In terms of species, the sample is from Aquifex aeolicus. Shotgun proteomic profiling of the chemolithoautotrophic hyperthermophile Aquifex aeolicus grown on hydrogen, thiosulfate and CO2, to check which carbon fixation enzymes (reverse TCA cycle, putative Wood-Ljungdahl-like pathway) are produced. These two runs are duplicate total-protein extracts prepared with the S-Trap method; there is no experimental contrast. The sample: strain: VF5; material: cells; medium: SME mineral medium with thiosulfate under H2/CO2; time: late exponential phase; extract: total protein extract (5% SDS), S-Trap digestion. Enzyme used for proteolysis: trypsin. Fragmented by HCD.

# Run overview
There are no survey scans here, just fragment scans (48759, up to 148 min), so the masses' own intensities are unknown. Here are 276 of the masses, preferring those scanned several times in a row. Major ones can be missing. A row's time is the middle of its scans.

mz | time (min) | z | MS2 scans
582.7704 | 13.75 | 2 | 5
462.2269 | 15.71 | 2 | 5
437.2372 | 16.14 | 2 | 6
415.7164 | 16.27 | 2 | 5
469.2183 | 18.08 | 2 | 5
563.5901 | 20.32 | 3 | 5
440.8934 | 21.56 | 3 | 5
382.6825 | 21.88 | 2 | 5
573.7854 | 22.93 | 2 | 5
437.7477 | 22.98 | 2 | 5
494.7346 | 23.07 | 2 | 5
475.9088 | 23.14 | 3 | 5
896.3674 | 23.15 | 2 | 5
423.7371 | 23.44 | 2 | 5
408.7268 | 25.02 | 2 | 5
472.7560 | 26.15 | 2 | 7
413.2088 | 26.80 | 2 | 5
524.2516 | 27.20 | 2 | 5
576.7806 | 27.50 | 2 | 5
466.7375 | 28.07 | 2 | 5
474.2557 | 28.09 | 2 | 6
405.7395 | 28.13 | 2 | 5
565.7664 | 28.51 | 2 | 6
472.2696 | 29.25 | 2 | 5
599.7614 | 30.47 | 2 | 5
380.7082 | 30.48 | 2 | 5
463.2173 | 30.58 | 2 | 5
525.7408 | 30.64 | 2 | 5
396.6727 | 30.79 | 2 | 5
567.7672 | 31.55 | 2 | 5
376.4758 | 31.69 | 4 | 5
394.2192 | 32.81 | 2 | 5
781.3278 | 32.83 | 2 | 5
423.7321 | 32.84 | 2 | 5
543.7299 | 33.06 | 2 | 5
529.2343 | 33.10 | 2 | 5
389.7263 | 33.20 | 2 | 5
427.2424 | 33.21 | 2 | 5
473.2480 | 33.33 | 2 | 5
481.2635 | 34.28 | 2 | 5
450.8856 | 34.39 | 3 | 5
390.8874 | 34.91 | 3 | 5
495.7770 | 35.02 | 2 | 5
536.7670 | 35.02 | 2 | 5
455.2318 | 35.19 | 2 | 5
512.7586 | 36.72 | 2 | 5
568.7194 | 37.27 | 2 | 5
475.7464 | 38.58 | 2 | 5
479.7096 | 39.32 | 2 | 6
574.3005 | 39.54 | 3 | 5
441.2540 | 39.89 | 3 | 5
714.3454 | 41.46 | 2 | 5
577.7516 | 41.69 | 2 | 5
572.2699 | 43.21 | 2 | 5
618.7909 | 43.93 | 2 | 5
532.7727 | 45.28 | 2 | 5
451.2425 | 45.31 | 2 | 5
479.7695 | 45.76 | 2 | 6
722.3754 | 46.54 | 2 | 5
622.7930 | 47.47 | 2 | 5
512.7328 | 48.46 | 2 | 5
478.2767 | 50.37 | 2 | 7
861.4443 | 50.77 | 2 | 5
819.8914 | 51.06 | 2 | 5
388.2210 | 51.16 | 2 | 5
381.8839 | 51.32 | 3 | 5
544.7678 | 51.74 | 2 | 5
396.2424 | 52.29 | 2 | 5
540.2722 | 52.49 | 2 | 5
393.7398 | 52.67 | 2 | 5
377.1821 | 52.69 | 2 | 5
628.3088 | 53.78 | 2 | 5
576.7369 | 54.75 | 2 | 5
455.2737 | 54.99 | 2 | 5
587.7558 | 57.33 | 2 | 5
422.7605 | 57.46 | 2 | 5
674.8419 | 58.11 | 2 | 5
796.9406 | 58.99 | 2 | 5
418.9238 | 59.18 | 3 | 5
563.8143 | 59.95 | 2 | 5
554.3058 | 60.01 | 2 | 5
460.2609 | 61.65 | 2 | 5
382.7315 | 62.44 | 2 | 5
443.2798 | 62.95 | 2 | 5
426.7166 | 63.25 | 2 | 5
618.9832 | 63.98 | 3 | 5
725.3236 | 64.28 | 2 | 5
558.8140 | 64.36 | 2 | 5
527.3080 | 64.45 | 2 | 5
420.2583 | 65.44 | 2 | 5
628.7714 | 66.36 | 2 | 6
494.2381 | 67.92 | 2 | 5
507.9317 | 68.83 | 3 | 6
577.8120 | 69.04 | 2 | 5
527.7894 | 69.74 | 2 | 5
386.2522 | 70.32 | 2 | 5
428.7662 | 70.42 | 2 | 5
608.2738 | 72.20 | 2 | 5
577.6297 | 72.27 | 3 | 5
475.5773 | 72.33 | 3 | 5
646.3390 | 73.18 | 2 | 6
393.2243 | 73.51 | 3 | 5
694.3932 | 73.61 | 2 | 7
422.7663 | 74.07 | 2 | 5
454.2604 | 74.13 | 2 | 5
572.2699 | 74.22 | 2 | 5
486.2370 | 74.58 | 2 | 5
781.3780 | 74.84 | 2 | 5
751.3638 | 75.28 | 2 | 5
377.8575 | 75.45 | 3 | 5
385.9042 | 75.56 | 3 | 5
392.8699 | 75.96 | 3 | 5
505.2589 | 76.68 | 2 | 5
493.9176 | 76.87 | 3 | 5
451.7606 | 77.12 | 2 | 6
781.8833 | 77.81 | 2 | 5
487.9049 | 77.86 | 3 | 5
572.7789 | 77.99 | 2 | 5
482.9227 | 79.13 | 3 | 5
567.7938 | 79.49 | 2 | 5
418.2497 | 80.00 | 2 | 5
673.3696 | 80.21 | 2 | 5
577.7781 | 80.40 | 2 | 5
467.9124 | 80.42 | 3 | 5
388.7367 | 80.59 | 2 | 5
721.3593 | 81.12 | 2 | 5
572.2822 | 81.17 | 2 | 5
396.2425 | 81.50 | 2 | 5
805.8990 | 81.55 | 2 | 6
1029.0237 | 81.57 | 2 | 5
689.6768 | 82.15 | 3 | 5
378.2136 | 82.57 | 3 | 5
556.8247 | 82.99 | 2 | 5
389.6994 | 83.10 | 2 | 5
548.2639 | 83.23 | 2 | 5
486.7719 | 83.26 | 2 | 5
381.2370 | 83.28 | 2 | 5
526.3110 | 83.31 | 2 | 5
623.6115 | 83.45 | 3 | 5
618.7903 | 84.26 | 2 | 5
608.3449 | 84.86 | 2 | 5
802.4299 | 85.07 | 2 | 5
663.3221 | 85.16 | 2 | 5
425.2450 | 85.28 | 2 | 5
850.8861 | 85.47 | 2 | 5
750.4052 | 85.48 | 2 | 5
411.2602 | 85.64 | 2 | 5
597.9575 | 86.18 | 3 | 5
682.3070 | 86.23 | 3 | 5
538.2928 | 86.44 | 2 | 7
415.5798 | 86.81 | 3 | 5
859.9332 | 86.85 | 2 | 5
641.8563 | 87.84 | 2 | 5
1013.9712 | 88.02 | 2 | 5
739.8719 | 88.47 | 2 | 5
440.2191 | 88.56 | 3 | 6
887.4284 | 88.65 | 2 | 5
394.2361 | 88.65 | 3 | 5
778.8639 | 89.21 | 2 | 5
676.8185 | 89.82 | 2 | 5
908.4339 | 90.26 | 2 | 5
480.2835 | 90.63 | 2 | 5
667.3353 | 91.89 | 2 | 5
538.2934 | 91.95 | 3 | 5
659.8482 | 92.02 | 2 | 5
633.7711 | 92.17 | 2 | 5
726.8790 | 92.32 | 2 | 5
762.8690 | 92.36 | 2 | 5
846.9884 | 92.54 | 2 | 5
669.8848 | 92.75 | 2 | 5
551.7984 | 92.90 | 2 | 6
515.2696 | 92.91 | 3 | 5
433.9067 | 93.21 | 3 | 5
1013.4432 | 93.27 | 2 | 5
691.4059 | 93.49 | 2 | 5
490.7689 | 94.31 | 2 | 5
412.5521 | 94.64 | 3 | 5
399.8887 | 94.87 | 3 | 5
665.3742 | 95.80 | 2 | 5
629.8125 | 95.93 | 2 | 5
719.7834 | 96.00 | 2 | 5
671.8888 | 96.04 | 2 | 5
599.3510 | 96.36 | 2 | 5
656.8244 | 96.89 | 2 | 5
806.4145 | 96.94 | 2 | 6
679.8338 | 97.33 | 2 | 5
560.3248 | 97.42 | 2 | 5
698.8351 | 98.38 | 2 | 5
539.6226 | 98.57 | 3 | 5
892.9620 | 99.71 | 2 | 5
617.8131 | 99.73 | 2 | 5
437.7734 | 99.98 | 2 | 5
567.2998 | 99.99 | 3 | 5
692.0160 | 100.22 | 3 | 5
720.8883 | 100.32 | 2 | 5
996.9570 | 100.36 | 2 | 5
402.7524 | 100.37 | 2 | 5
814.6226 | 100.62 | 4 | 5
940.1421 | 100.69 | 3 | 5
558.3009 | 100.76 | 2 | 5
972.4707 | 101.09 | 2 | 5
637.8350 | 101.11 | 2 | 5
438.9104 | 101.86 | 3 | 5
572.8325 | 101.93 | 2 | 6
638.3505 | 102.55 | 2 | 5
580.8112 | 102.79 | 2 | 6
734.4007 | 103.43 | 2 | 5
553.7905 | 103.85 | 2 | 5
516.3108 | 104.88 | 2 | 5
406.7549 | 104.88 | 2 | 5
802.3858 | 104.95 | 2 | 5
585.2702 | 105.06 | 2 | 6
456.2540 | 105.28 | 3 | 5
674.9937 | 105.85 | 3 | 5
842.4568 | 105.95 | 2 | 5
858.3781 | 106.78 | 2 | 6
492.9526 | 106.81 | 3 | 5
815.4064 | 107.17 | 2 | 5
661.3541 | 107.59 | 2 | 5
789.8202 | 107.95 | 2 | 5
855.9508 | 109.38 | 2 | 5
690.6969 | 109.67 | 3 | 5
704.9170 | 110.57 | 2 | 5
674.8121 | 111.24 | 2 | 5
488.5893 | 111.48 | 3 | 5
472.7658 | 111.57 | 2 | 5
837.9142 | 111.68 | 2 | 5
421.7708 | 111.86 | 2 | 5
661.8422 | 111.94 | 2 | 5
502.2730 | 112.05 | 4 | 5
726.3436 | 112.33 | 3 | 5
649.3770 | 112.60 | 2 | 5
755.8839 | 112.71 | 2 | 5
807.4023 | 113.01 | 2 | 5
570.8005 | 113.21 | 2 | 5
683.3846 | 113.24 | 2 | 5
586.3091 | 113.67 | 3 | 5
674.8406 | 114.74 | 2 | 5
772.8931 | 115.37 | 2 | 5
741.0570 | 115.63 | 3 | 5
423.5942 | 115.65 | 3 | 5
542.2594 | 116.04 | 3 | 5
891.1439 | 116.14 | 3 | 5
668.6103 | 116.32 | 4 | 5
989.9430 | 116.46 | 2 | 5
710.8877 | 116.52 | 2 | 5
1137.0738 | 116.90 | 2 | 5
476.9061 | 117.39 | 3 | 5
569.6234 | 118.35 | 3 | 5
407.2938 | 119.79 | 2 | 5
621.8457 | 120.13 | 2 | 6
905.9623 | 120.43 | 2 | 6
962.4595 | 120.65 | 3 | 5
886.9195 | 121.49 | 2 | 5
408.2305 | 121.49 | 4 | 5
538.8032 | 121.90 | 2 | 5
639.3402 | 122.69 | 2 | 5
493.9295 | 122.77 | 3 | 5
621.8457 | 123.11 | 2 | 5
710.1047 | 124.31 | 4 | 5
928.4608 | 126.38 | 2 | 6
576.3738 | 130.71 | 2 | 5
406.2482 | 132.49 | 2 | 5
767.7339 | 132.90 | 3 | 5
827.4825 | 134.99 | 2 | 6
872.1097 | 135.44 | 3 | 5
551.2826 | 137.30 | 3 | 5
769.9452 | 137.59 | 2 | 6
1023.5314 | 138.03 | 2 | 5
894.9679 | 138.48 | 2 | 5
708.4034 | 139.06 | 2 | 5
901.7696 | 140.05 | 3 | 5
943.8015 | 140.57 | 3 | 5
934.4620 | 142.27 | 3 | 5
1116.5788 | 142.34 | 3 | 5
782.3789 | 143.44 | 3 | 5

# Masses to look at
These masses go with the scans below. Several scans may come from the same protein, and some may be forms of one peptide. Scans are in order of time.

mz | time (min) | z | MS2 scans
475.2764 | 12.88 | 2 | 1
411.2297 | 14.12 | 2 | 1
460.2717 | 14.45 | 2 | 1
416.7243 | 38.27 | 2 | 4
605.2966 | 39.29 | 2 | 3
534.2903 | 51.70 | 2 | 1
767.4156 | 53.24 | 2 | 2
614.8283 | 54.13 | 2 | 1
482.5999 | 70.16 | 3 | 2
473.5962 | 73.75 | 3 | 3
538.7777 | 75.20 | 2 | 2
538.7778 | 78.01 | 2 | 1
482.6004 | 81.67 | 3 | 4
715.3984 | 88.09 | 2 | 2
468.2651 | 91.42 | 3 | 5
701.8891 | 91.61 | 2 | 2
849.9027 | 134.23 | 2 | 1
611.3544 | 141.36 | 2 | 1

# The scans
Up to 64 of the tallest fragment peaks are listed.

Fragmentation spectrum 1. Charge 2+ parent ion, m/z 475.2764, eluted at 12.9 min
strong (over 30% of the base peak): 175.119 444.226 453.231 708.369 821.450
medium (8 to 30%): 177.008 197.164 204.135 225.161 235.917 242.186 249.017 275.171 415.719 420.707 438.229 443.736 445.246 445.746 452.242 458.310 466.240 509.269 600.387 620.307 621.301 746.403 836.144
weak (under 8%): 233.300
Top hit: KIAQAYAGK
Est. probability: 0.99
From: Cytochrome c552 (cycB1, O66981)
Annotation:
mz,ion
204.135,y2
225.161,b2-NH3
242.186,b2
275.171,y3
438.229,y4
509.269,y5
620.307,y6-NH3
708.369,y7
821.450,y8

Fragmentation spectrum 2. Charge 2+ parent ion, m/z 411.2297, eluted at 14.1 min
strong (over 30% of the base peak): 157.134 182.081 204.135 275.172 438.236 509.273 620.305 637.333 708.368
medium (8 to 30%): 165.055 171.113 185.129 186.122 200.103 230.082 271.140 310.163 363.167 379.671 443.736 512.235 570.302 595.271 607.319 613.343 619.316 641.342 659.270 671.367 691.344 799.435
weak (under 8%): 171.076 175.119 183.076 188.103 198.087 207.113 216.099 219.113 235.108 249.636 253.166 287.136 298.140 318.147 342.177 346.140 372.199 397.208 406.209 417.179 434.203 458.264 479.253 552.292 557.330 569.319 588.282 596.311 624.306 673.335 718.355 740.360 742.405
Against scan 1, the neutral mass is about 128.09 Da lighter. The peaks in common include that scan's y2, y3, y4, y5 and y7.
Top hit: IAQAYAGK
Est. probability: 0.99
From: Cytochrome c552 (cycB1, O66981)
Annotation:
mz,ion
157.134,a2
185.129,b2
186.122,y2-H2O
200.103,int AQ
204.135,y2
207.113,int AY-CO
235.108,int AY
271.140,int AQA
275.172,y3
363.167,int QAY
434.203,int AQAY
438.236,y4
509.273,y5
620.305,y6-NH3
637.333,y6
691.344,y7-NH3
708.368,y7

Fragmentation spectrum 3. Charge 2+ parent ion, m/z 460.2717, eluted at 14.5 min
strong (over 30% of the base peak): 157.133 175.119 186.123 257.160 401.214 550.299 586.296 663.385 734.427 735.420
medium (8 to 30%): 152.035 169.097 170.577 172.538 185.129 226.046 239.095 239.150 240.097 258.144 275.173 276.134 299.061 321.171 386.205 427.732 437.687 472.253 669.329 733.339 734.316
Top hit: GKAIFQQK
Est. probability: 0.99
From: Cytochrome c552 (cycB1, O66981)
Annotation:
mz,ion
157.133,int AI-CO
169.097,b2-NH3
185.129,int AI
186.123,b2
239.150,b3-H2O
257.160,b3
258.144,y2-NH3
275.173,y2
276.134,int FQ
386.205,y3-NH3
550.299,y4
663.385,y5
734.427,y6

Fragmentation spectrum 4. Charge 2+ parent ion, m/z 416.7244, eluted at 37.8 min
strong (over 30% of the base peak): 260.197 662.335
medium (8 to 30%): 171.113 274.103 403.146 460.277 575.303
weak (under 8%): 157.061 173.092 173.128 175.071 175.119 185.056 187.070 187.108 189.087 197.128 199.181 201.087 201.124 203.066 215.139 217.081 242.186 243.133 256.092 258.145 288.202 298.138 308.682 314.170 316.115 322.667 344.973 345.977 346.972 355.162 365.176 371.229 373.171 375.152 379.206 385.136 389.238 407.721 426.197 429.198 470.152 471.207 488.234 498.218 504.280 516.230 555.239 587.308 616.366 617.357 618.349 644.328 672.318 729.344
Top hit: GLSDAELK
Est. probability: 0.99
From: a variant or close relative of Cytochrome c552 (cycB1, O66981)
Annotation:
mz,ion
171.113,b2
173.092,int AE-CO
173.128,int LS-CO
175.071,int SD-CO
185.056,int SD-H2O
187.070,int DA
201.087,int AE
201.124,int LS
203.066,int SD
215.139,int EL-CO
242.186,y2-H2O
243.133,int EL
256.092,int SDA-H2O
258.145,b3
260.197,y2
274.103,int SDA
314.170,int AEL
316.115,int DAE
322.667,y6-H2O++
355.162,b4-H2O
371.229,y3-H2O
373.171,b4
379.206,y7-H2O++
389.238,y3
403.146,int SDAE
407.721,p-H2O++
426.197,b5-H2O
429.198,int DAEL
460.277,y4
555.239,b6-H2O
575.303,y5
644.328,y6-H2O
662.335,y6

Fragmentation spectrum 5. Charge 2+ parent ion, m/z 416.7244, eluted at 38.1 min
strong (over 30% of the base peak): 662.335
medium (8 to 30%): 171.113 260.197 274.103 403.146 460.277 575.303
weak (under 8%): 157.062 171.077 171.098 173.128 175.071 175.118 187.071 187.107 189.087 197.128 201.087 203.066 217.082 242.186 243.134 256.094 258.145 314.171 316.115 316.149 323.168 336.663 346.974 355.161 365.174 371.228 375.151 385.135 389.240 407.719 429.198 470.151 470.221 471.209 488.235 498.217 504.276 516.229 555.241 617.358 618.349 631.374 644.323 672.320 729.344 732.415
Same precursor as scan 4 and at about the same time. Shared peaks include scan 4's b2, b3, y2, y3, y4, y5 and y6.
Top hit: GLSDAELK
Est. probability: 0.99
From: a variant or close relative of Cytochrome c552 (cycB1, O66981)
Annotation:
mz,ion
171.113,b2
175.071,int SD-CO
187.071,int DA
201.087,int AE
203.066,int SD
242.186,y2-H2O
243.134,int EL
256.094,int SDA-H2O
258.145,b3
260.197,y2
274.103,int SDA
314.171,int AEL
316.115,int DAE
316.149,int LSD
355.161,b4-H2O
371.228,y3-H2O
389.240,y3
403.146,int SDAE
407.719,p-H2O++
429.198,int DAEL
460.277,y4
555.241,b6-H2O
575.303,y5
644.323,y6-H2O
662.335,y6

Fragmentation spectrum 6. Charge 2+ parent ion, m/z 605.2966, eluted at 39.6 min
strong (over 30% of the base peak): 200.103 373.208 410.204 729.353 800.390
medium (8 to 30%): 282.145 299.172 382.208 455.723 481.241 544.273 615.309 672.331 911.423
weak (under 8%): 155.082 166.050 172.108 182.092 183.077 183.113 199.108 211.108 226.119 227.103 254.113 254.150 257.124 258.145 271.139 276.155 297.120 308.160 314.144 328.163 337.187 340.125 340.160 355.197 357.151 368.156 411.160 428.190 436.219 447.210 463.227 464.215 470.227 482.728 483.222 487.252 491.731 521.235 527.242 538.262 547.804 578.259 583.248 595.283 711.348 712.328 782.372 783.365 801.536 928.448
Top hit: [-17.0265]-QVAQAGGAGNPEK
Est. probability: 0.99
From: Cytochrome c552 (cycB1, O66981)
Annotation:
mz,ion
172.108,int AQ-CO
183.113,a2
199.108,int PE-CO
200.103,int AQ
211.108,b2
227.103,int PE
254.150,a3
257.124,int QAG
258.145,y2-H2O
271.139,int AQA
276.155,y2
282.145,b3
299.172,int VAQ
308.160,y6++
314.144,int QAGG
328.163,int AQAG
340.160,int AGNP
355.197,y3-H2O
373.208,y3
382.208,a4
410.204,b4
455.723,y10-H2O++
463.227,b5-H2O
464.215,b5-NH3
470.227,y4-NH3
481.241,b5
487.252,y4
491.731,y11-NH3++
521.235,b6-NH3
527.242,y5-NH3
538.262,b6
544.273,y5
578.259,b7-NH3
595.283,b7
615.309,y6
672.331,y7
711.348,y8-H2O
712.328,y8-NH3
729.353,y8
782.372,y9-H2O
783.365,y9-NH3
800.390,y9
911.423,y10-NH3
928.448,y10

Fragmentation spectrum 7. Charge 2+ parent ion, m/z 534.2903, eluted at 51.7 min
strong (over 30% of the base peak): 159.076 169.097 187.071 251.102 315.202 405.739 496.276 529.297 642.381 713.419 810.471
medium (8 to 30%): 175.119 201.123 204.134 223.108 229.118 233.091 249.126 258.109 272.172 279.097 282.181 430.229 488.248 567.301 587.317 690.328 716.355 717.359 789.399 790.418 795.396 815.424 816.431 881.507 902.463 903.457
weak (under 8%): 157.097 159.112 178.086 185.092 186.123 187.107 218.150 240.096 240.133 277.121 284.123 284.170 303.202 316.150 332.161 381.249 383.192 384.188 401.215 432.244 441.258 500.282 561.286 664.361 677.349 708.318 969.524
Top hit: GEAPAIVDPAK
Est. probability: 0.99
From: Cytochrome c552 (cycB1, O66981)
Annotation:
mz,ion
159.076,a2
169.097,int AP
187.071,b2
201.123,y2-NH3
218.150,y2
240.096,b3-H2O
240.133,int APA
258.109,b3
282.181,int PAI
284.123,int DPA
315.202,y3
381.249,int PAIV
383.192,int VDPA
405.739,y8++
430.229,y4
441.258,y9++
496.276,int PAIVD
529.297,y5
642.381,y6
713.419,y7
810.471,y8
881.507,y9
903.457,b10-H2O
Further peaks fit a co-eluting peptide: YSVEVSPER [z=2] - y1 175.119, b2 251.102, y3 401.215, y4 488.248, y5 587.317, y6 716.355, y7 815.424, y8 902.463

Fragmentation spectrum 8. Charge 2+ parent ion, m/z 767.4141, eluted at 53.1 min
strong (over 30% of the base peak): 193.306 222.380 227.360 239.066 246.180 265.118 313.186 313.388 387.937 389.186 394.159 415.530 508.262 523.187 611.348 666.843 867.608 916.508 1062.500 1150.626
Top hit: IAQAYAGKEDQLVK
Est. probability: 0.90
From: Cytochrome c552 (cycB1, O66981)
Annotation:
mz,ion
246.180,y2
313.186,b3
666.843,y12-NH3++
916.508,y8
1150.626,y10

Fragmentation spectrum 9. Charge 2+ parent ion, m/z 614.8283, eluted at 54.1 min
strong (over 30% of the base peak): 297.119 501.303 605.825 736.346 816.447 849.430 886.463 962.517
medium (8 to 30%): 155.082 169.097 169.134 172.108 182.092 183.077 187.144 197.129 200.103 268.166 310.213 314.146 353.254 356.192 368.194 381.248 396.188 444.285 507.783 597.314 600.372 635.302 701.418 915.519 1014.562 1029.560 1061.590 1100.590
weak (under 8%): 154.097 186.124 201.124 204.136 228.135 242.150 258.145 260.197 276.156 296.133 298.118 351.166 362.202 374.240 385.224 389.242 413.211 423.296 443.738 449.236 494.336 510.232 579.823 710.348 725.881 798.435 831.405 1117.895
Top hit: QANVDTVGPSLK
Est. probability: 0.99
From: a variant or close relative of Cytochrome c552 (cycB1, O66981)
Annotation:
mz,ion
172.108,a2
182.092,b2-H2O
183.077,b2-NH3
200.103,b2
258.145,int TVG
260.197,y2
296.133,b3-H2O
297.119,b3-NH3
314.146,b3
396.188,b4-NH3
413.211,b4
444.285,y4
501.303,y5
510.232,b5-H2O
600.372,y6
605.825,p-H2O++
701.418,y7
710.348,b7-H2O
798.435,y8-H2O
816.447,y8
915.519,y9
1029.560,y10
1100.590,y11

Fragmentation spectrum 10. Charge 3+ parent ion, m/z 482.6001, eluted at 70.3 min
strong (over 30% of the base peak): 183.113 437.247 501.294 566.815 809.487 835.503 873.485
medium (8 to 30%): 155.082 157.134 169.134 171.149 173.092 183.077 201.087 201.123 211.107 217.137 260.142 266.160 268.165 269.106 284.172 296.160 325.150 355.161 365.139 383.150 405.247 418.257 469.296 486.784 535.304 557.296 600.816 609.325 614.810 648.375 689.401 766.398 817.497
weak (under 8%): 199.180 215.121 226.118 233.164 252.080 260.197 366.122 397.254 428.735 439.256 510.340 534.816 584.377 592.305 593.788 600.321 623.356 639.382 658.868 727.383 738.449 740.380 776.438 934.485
Top hit: EAIMKPQLM[+15.9949]QLK
Est. probability: 0.99
From: Cytochrome c552 (cycB1, O66981)
Annotation:
mz,ion
173.092,a2
183.077,b2-H2O
201.087,b2
260.197,y2
296.160,b3-H2O
405.247,y7-CH4SO++
428.735,y7-NH3++
437.247,y7++
469.296,y8-CH4SO++
501.294,y8++
534.816,y9-CH4SO++
566.815,y9++
584.377,y5-CH4SO
623.356,y10++
648.375,y5
727.383,int PQLM[+15.9949]QL
776.438,y6
809.487,y7-CH4SO
873.485,y7
Further peaks fit a co-eluting peptide: EVNMHPVELLHK [z=3] - y2 284.172, y3 397.254, y4 510.340, y5 639.382, y6 738.449, y7 835.503

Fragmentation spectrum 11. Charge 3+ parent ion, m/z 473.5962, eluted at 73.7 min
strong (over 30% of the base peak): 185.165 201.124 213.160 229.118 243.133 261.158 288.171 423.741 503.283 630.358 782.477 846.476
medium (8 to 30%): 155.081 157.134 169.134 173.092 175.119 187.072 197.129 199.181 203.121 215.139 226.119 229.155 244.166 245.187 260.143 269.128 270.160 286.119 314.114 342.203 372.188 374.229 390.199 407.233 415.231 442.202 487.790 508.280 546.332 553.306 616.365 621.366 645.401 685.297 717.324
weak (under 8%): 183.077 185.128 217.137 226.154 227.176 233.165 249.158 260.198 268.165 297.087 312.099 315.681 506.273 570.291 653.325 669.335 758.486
Top hit: EAIMKPQLTM[+15.9949]LK
Est. probability: 0.99
From: a variant or close relative of Cytochrome c552 (cycB1, O66981)
Annotation:
mz,ion
173.092,a2
183.077,b2-H2O
260.198,y2
407.233,y3
415.231,y7-NH3++
423.741,y7++
487.790,y8++
508.280,y4
553.306,y9++
621.366,y5
782.477,y7-CH4SO
846.476,y7

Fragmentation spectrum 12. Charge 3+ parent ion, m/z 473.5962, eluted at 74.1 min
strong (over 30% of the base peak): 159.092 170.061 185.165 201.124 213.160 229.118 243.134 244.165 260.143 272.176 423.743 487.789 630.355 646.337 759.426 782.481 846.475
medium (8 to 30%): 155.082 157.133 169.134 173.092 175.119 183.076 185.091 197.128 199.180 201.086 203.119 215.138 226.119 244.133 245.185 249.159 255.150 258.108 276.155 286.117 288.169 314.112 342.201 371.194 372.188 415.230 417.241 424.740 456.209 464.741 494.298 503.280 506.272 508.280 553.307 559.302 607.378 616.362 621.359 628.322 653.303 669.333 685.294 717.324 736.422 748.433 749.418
Same precursor as scan 11 and at about the same time. Recurring here: scan 11's y4, y5, y7, y7++, y8++ and y9++.
Top hit: EAIMKPQLTM[+15.9949]LK
Est. probability: 0.99
From: a variant or close relative of Cytochrome c552 (cycB1, O66981)
Annotation:
mz,ion
173.092,a2
183.076,b2-H2O
201.086,b2
415.230,y7-NH3++
423.743,y7++
487.789,y8++
508.280,y4
553.307,y9++
621.359,y5
628.322,b11-NH3++
749.418,y6
782.481,y7-CH4SO
846.475,y7

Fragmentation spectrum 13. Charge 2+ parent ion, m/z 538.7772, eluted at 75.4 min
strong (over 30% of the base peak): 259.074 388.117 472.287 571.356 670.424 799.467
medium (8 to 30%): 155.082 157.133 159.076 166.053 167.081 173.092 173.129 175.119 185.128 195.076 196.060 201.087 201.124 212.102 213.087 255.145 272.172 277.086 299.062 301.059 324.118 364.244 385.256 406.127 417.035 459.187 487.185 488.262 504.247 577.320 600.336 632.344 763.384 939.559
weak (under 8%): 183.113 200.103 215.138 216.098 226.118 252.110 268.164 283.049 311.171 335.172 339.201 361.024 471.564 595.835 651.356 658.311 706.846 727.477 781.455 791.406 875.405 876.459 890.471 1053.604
Top hit: EAIMKPQLM[+15.9949]
Est. probability: 0.30
From: Cytochrome c552 (cycB1, O66981), if the peptide is right
Annotation:
mz,ion
166.053,y1
173.092,a2
201.087,b2
215.138,y2-CH4SO
504.247,y4
632.344,y5
763.384,y6

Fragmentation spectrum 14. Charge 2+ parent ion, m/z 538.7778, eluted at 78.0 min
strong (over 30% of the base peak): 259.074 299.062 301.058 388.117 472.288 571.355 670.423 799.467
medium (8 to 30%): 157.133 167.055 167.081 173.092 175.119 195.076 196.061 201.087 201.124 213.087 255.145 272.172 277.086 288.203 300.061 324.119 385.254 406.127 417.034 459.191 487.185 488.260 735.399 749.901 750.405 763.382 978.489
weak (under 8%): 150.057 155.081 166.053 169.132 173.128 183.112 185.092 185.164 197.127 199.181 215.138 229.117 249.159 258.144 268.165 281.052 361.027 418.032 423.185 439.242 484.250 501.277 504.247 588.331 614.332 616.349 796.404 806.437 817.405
Top hit: EAIM[+15.9949]KPQLM
Est. probability: 0.75
From: Cytochrome c552 (cycB1, O66981), if the peptide is right
Annotation:
mz,ion
150.057,y1
173.092,a2
201.087,b2
616.349,y5
763.382,y6
796.404,b7-H2O

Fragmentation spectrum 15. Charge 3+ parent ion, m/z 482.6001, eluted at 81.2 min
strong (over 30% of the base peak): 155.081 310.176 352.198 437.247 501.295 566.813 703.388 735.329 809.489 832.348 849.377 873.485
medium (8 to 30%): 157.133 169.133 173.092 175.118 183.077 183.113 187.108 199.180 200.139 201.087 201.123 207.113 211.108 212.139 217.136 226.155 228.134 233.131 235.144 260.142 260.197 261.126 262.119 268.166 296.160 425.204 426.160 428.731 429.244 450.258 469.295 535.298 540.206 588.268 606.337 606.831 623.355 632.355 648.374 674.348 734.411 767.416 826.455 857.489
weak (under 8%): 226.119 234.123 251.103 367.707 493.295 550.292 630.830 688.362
Same precursor as scan 10, but 11 min later. Recurring here: scan 10's b2, y2, y5, y7, y7++, y8++, y9++ and y10++.
Top hit: EAIMKPQLM[+15.9949]QLK
Est. probability: 0.99
From: Cytochrome c552 (cycB1, O66981)
Annotation:
mz,ion
173.092,a2
183.077,b2-H2O
201.087,b2
260.197,y2
296.160,b3-H2O
428.731,y7-NH3++
437.247,y7++
469.295,y8-CH4SO++
501.295,y8++
566.813,y9++
623.355,y10++
648.374,y5
809.489,y7-CH4SO
873.485,y7
Further peaks fit a co-eluting peptide: INFYDYK [z=2] - b2 228.134, y2 310.176, y3 425.204, y4 588.268, y5 735.329, y6 849.377

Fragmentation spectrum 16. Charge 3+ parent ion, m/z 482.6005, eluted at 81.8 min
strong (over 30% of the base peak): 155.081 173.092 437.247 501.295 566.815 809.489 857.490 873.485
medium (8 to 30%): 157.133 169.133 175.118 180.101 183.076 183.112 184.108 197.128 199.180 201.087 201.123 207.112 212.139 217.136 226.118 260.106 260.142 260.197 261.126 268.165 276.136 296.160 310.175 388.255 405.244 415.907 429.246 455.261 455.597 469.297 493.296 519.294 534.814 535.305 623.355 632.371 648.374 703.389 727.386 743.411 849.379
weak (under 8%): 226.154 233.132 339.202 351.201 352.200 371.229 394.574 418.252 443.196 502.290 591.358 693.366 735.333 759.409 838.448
The same precursor as scan 10, but 12 min later. A modification may sit on another residue here, which would move the fragments between the two sites. The peaks in common include scan 10's b2, y2, y9++ and y10++.
Top hit: EAIM[+15.9949]KPQLMQLK
Est. probability: 0.95
From: Cytochrome c552 (cycB1, O66981)
Annotation:
mz,ion
173.092,a2
183.076,b2-H2O
201.087,b2
260.197,y2
296.160,b3-H2O
339.202,int PQL
371.229,y3-NH3
388.255,y3
415.907,y10+++
429.246,y7++
443.196,b4-H2O
493.296,y8++
519.294,y4
534.814,y9-CH4SO++
566.815,y9++
591.358,y10-CH4SO++
623.355,y10++
743.411,y6-NH3
857.490,y7

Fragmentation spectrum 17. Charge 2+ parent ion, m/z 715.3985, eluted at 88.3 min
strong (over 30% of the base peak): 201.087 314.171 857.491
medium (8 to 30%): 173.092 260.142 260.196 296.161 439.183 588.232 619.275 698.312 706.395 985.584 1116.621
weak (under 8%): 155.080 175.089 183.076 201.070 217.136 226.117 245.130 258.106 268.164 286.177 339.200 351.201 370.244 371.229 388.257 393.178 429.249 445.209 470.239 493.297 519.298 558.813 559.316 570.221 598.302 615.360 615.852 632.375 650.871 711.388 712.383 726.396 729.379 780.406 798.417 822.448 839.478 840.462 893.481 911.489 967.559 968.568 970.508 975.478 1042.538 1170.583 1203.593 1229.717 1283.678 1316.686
Relative to scan 10, this peptide measures about 16.00 Da lighter. Recurring here: that scan's b2 and y2. Shifted by that mass, divided by the ion's charge: scan 10's y5 to 632.375, y7 to 857.491, y7++ to 429.249, y8++ to 493.297, y9++ to 558.813.
Top hit: EAIMKPQLMQLK
Est. probability: 0.99
From: Cytochrome c552 (cycB1, O66981)
Annotation:
mz,ion
173.092,a2
183.076,b2-H2O
201.087,b2
217.136,int IM-CO
226.117,int PQ
245.130,int IM
260.142,int MK
260.196,y2
286.177,a3
296.161,b3-H2O
314.171,b3
339.200,int PQL
370.244,y3-H2O
371.229,y3-NH3
388.257,y3
429.249,y7++
445.209,b4
470.239,int PQLM
493.297,y8++
519.298,y4
558.813,y9++
559.316,y9++ isotope
598.302,int PQLMQ
615.360,y10++
632.375,y5
650.871,y11++
706.395,p-H2O++
711.388,int PQLMQL
780.406,b7-H2O
798.417,b7
840.462,y7-NH3
857.491,y7
893.481,b8-H2O
911.489,b8
968.568,y8-NH3
985.584,y8
1042.538,b9
1116.621,y9
1170.583,b10
1229.717,y10
1283.678,b11

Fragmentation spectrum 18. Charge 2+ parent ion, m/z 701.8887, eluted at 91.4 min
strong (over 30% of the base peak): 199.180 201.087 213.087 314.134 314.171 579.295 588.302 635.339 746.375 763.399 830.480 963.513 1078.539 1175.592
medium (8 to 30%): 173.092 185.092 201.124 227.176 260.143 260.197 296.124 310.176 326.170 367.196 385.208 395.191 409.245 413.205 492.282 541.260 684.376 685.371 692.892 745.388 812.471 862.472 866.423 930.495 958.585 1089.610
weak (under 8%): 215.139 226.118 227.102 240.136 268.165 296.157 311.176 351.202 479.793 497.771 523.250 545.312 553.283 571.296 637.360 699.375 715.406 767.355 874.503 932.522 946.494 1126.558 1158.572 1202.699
Relative to scan 11, the neutral mass is about 16.00 Da lighter. Recurring here: that scan's y2. Shifted by that mass, divided by the ion's charge: that scan's y4 to 492.282, y7 to 830.480, y8++ to 479.793, y9++ to 545.312.
Top hit: EAIMKPQLTMLK
Est. probability: 0.90
From: a variant or close relative of Cytochrome c552 (cycB1, O66981)
Annotation:
mz,ion
173.092,a2
201.087,b2
260.197,y2
296.157,b3-H2O
314.171,b3
479.793,y8++
492.282,y4
497.771,b9-H2O++
545.312,y9++
684.376,int PQLTML
692.892,p-H2O++
812.471,y7-H2O
830.480,y7
1089.610,y9
1126.558,b10-NH3
1202.699,y10

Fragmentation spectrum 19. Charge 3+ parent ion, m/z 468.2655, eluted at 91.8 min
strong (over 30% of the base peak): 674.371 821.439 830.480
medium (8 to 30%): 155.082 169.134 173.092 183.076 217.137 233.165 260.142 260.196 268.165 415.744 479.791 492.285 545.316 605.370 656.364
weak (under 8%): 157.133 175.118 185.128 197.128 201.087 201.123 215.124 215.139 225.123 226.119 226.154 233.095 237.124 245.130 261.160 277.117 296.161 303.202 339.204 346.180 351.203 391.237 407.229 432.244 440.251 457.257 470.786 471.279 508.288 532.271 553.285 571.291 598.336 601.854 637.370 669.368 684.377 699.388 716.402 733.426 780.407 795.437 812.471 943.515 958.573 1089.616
Same neutral mass as scan 18, at another charge and at about the same time. Recurring here: that scan's b2, y2, y4, y7, y8++, y9 and y9++.
Top hit: EAIMKPQLTMLK
Est. probability: 0.99
From: a variant or close relative of Cytochrome c552 (cycB1, O66981)
Annotation:
mz,ion
157.133,int AI-CO
173.092,a2
183.076,b2-H2O
185.128,int AI
197.128,int LT-H2O
201.087,b2
215.139,int LT
217.137,int IM-CO
226.119,int PQ
226.154,int KP
233.095,int TM
245.130,int IM
260.142,int MK
260.196,y2
296.161,b3-H2O
339.204,int PQL
346.180,int LTM
391.237,y3
407.229,y7-NH3++
415.744,y7++
440.251,int PQLT
470.786,y8-H2O++
471.279,y8-NH3++
479.791,y8++
492.285,y4
545.316,y9++
571.291,int PQLTM
601.854,y10++
605.370,y5
637.370,y11++
684.377,int PQLTML
716.402,y6-NH3
733.426,y6
780.407,b7-H2O
812.471,y7-H2O
830.480,y7
958.573,y8
1089.616,y9

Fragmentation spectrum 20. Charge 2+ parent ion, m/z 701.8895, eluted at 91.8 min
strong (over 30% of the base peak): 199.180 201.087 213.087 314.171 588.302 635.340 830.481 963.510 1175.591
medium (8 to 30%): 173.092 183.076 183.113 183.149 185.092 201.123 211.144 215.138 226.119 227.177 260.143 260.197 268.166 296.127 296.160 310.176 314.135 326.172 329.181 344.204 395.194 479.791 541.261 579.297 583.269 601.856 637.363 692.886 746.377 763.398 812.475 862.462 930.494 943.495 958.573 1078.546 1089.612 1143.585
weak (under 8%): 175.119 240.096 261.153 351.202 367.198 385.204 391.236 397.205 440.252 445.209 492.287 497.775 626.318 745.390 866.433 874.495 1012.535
Same precursor as scan 18 and at about the same time. The peaks in common include that scan's b2, b3, y2, y4, y7, y8++ and y9.
Top hit: EAIMKPQLTMLK
Est. probability: 0.90
From: a variant or close relative of Cytochrome c552 (cycB1, O66981)
Annotation:
mz,ion
173.092,a2
183.076,b2-H2O
201.087,b2
260.197,y2
296.160,b3-H2O
314.171,b3
391.236,y3
440.252,int PQLT
445.209,b4
479.791,y8++
492.287,y4
497.775,b9-H2O++
601.856,y10++
637.363,y11++
692.886,p-H2O++
812.475,y7-H2O
830.481,y7
958.573,y8
1012.535,b9
1089.612,y9
1143.585,b10

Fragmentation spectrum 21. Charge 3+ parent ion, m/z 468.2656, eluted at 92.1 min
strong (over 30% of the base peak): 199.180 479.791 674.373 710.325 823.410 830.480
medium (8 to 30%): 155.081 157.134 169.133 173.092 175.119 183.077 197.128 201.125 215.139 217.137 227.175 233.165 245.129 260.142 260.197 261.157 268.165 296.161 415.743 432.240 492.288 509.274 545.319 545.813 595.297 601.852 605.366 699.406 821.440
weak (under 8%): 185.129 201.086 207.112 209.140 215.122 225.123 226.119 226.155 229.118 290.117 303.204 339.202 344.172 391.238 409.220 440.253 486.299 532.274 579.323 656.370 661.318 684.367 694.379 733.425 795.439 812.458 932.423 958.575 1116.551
Same precursor as scan 19 and at about the same time. Shared peaks include that scan's y5, y6, y7, y7++, y8, y8++, y9++ and y10++.
Top hit: EAIMKPQLTMLK
Est. probability: 0.99
From: a variant or close relative of Cytochrome c552 (cycB1, O66981)
Annotation:
mz,ion
173.092,a2
183.077,b2-H2O
201.086,b2
260.197,y2
296.161,b3-H2O
339.202,int PQL
391.238,y3
415.743,y7++
440.253,int PQLT
479.791,y8++
492.288,y4
545.319,y9++
601.852,y10++
605.366,y5
733.425,y6
812.458,y7-H2O
830.480,y7
958.575,y8

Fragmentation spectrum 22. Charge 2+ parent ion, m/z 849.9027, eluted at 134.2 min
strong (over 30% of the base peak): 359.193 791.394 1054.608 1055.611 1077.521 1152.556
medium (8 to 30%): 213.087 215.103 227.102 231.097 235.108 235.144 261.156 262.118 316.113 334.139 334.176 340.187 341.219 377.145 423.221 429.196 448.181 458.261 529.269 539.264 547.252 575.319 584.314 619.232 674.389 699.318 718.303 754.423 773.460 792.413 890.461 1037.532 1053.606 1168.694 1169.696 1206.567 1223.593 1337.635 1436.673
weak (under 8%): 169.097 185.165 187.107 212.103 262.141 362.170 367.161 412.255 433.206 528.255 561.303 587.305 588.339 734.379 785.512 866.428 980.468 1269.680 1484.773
Top hit: VDFNADFVGFEVPDK
Est. probability: 0.99
From: Hypoxanthine-guanine phosphoribosyltransferase (hpt, O66821)
Annotation:
mz,ion
187.107,a2
215.103,b2
262.141,y2
334.139,int ADF
334.176,a3
359.193,y3
362.170,b3
377.145,int DFN
433.206,int ADFV
448.181,int DFNA
458.261,y4
547.252,b5
587.305,y5
734.379,y6
791.394,y7
890.461,y8
1037.532,y9
1152.556,y10
1206.567,y11-NH3
1223.593,y11
1337.635,y12
Further peaks fit a co-eluting peptide: VAYVQLVPEITEEPNYDEVVNK [z=3] - y2 261.156, b5 561.303, y5 588.339, b6 674.389, b7 773.460, y7 866.428, y8 980.468, y9 1077.521

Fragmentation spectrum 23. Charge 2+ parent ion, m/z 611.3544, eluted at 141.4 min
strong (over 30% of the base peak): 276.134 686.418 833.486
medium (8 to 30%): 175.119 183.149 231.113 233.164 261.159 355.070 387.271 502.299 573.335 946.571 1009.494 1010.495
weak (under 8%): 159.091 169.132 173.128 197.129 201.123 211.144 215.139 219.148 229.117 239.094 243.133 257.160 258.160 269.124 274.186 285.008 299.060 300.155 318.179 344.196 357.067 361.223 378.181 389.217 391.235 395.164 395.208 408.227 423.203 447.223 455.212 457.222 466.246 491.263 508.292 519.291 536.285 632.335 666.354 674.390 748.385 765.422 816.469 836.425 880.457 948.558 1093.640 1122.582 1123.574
Top hit: GAFIFLADLVR
Est. probability: 0.99
From: Hypoxanthine-guanine phosphoribosyltransferase (hpt, O66821)
Annotation:
mz,ion
175.119,y1
201.123,int DL-CO
229.117,int DL
233.164,int FI-CO
257.160,y2-NH3
261.159,int FI
274.186,y2
276.134,b3
300.155,int LAD
361.223,a4
387.271,y3
389.217,b4
408.227,int FIF
447.223,int FLAD
502.299,y4
508.292,a5
536.285,b5
573.335,y5
686.418,y6
833.486,y7
946.571,y8
1093.640,y9

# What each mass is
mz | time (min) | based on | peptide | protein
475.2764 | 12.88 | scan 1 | KIAQAYAGK | cycB1
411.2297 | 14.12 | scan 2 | IAQAYAGK | cycB1
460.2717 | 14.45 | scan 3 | GKAIFQQK | cycB1
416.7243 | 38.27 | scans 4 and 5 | GLSDAELK | a variant or close relative of cycB1
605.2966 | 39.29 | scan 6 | [-17.0265]-QVAQAGGAGNPEK | cycB1
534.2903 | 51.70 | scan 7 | GEAPAIVDPAK | cycB1
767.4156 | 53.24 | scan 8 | IAQAYAGKEDQLVK | cycB1
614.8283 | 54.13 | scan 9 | QANVDTVGPSLK | a variant or close relative of cycB1
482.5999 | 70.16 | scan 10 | EAIMKPQLM[+15.9949]QLK | cycB1
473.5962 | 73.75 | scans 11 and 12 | EAIMKPQLTM[+15.9949]LK | a variant or close relative of cycB1
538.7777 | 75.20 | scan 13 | EAIMKPQLM[+15.9949] (only a guess) | cycB1, if the peptide is right
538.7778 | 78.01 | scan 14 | EAIM[+15.9949]KPQLM (uncertain) | cycB1, if the peptide is right
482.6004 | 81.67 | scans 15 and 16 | EAIMKPQLM[+15.9949]QLK | cycB1
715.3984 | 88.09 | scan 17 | EAIMKPQLMQLK | cycB1
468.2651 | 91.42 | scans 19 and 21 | EAIMKPQLTMLK | a variant or close relative of cycB1
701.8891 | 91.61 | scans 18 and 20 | EAIMKPQLTMLK | a variant or close relative of cycB1
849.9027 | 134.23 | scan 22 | VDFNADFVGFEVPDK | hpt
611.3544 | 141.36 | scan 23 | GAFIFLADLVR | hpt

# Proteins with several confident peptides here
- Scans 1, 2, 3, 4, 5, 6, 7, 8, 9, 10, 11, 12, 15, 16, 17, 18, 19, 20 and 21: 10 peptides of Cytochrome c552 (cycB1, O66981) or of its close relatives. Scans 13 and 14 may belong here too.
- Scans 22 and 23: 2 peptides of Hypoxanthine-guanine phosphoribosyltransferase (hpt, O66821). These scans cover residues 47-57 and 140-154 of its 178 residues.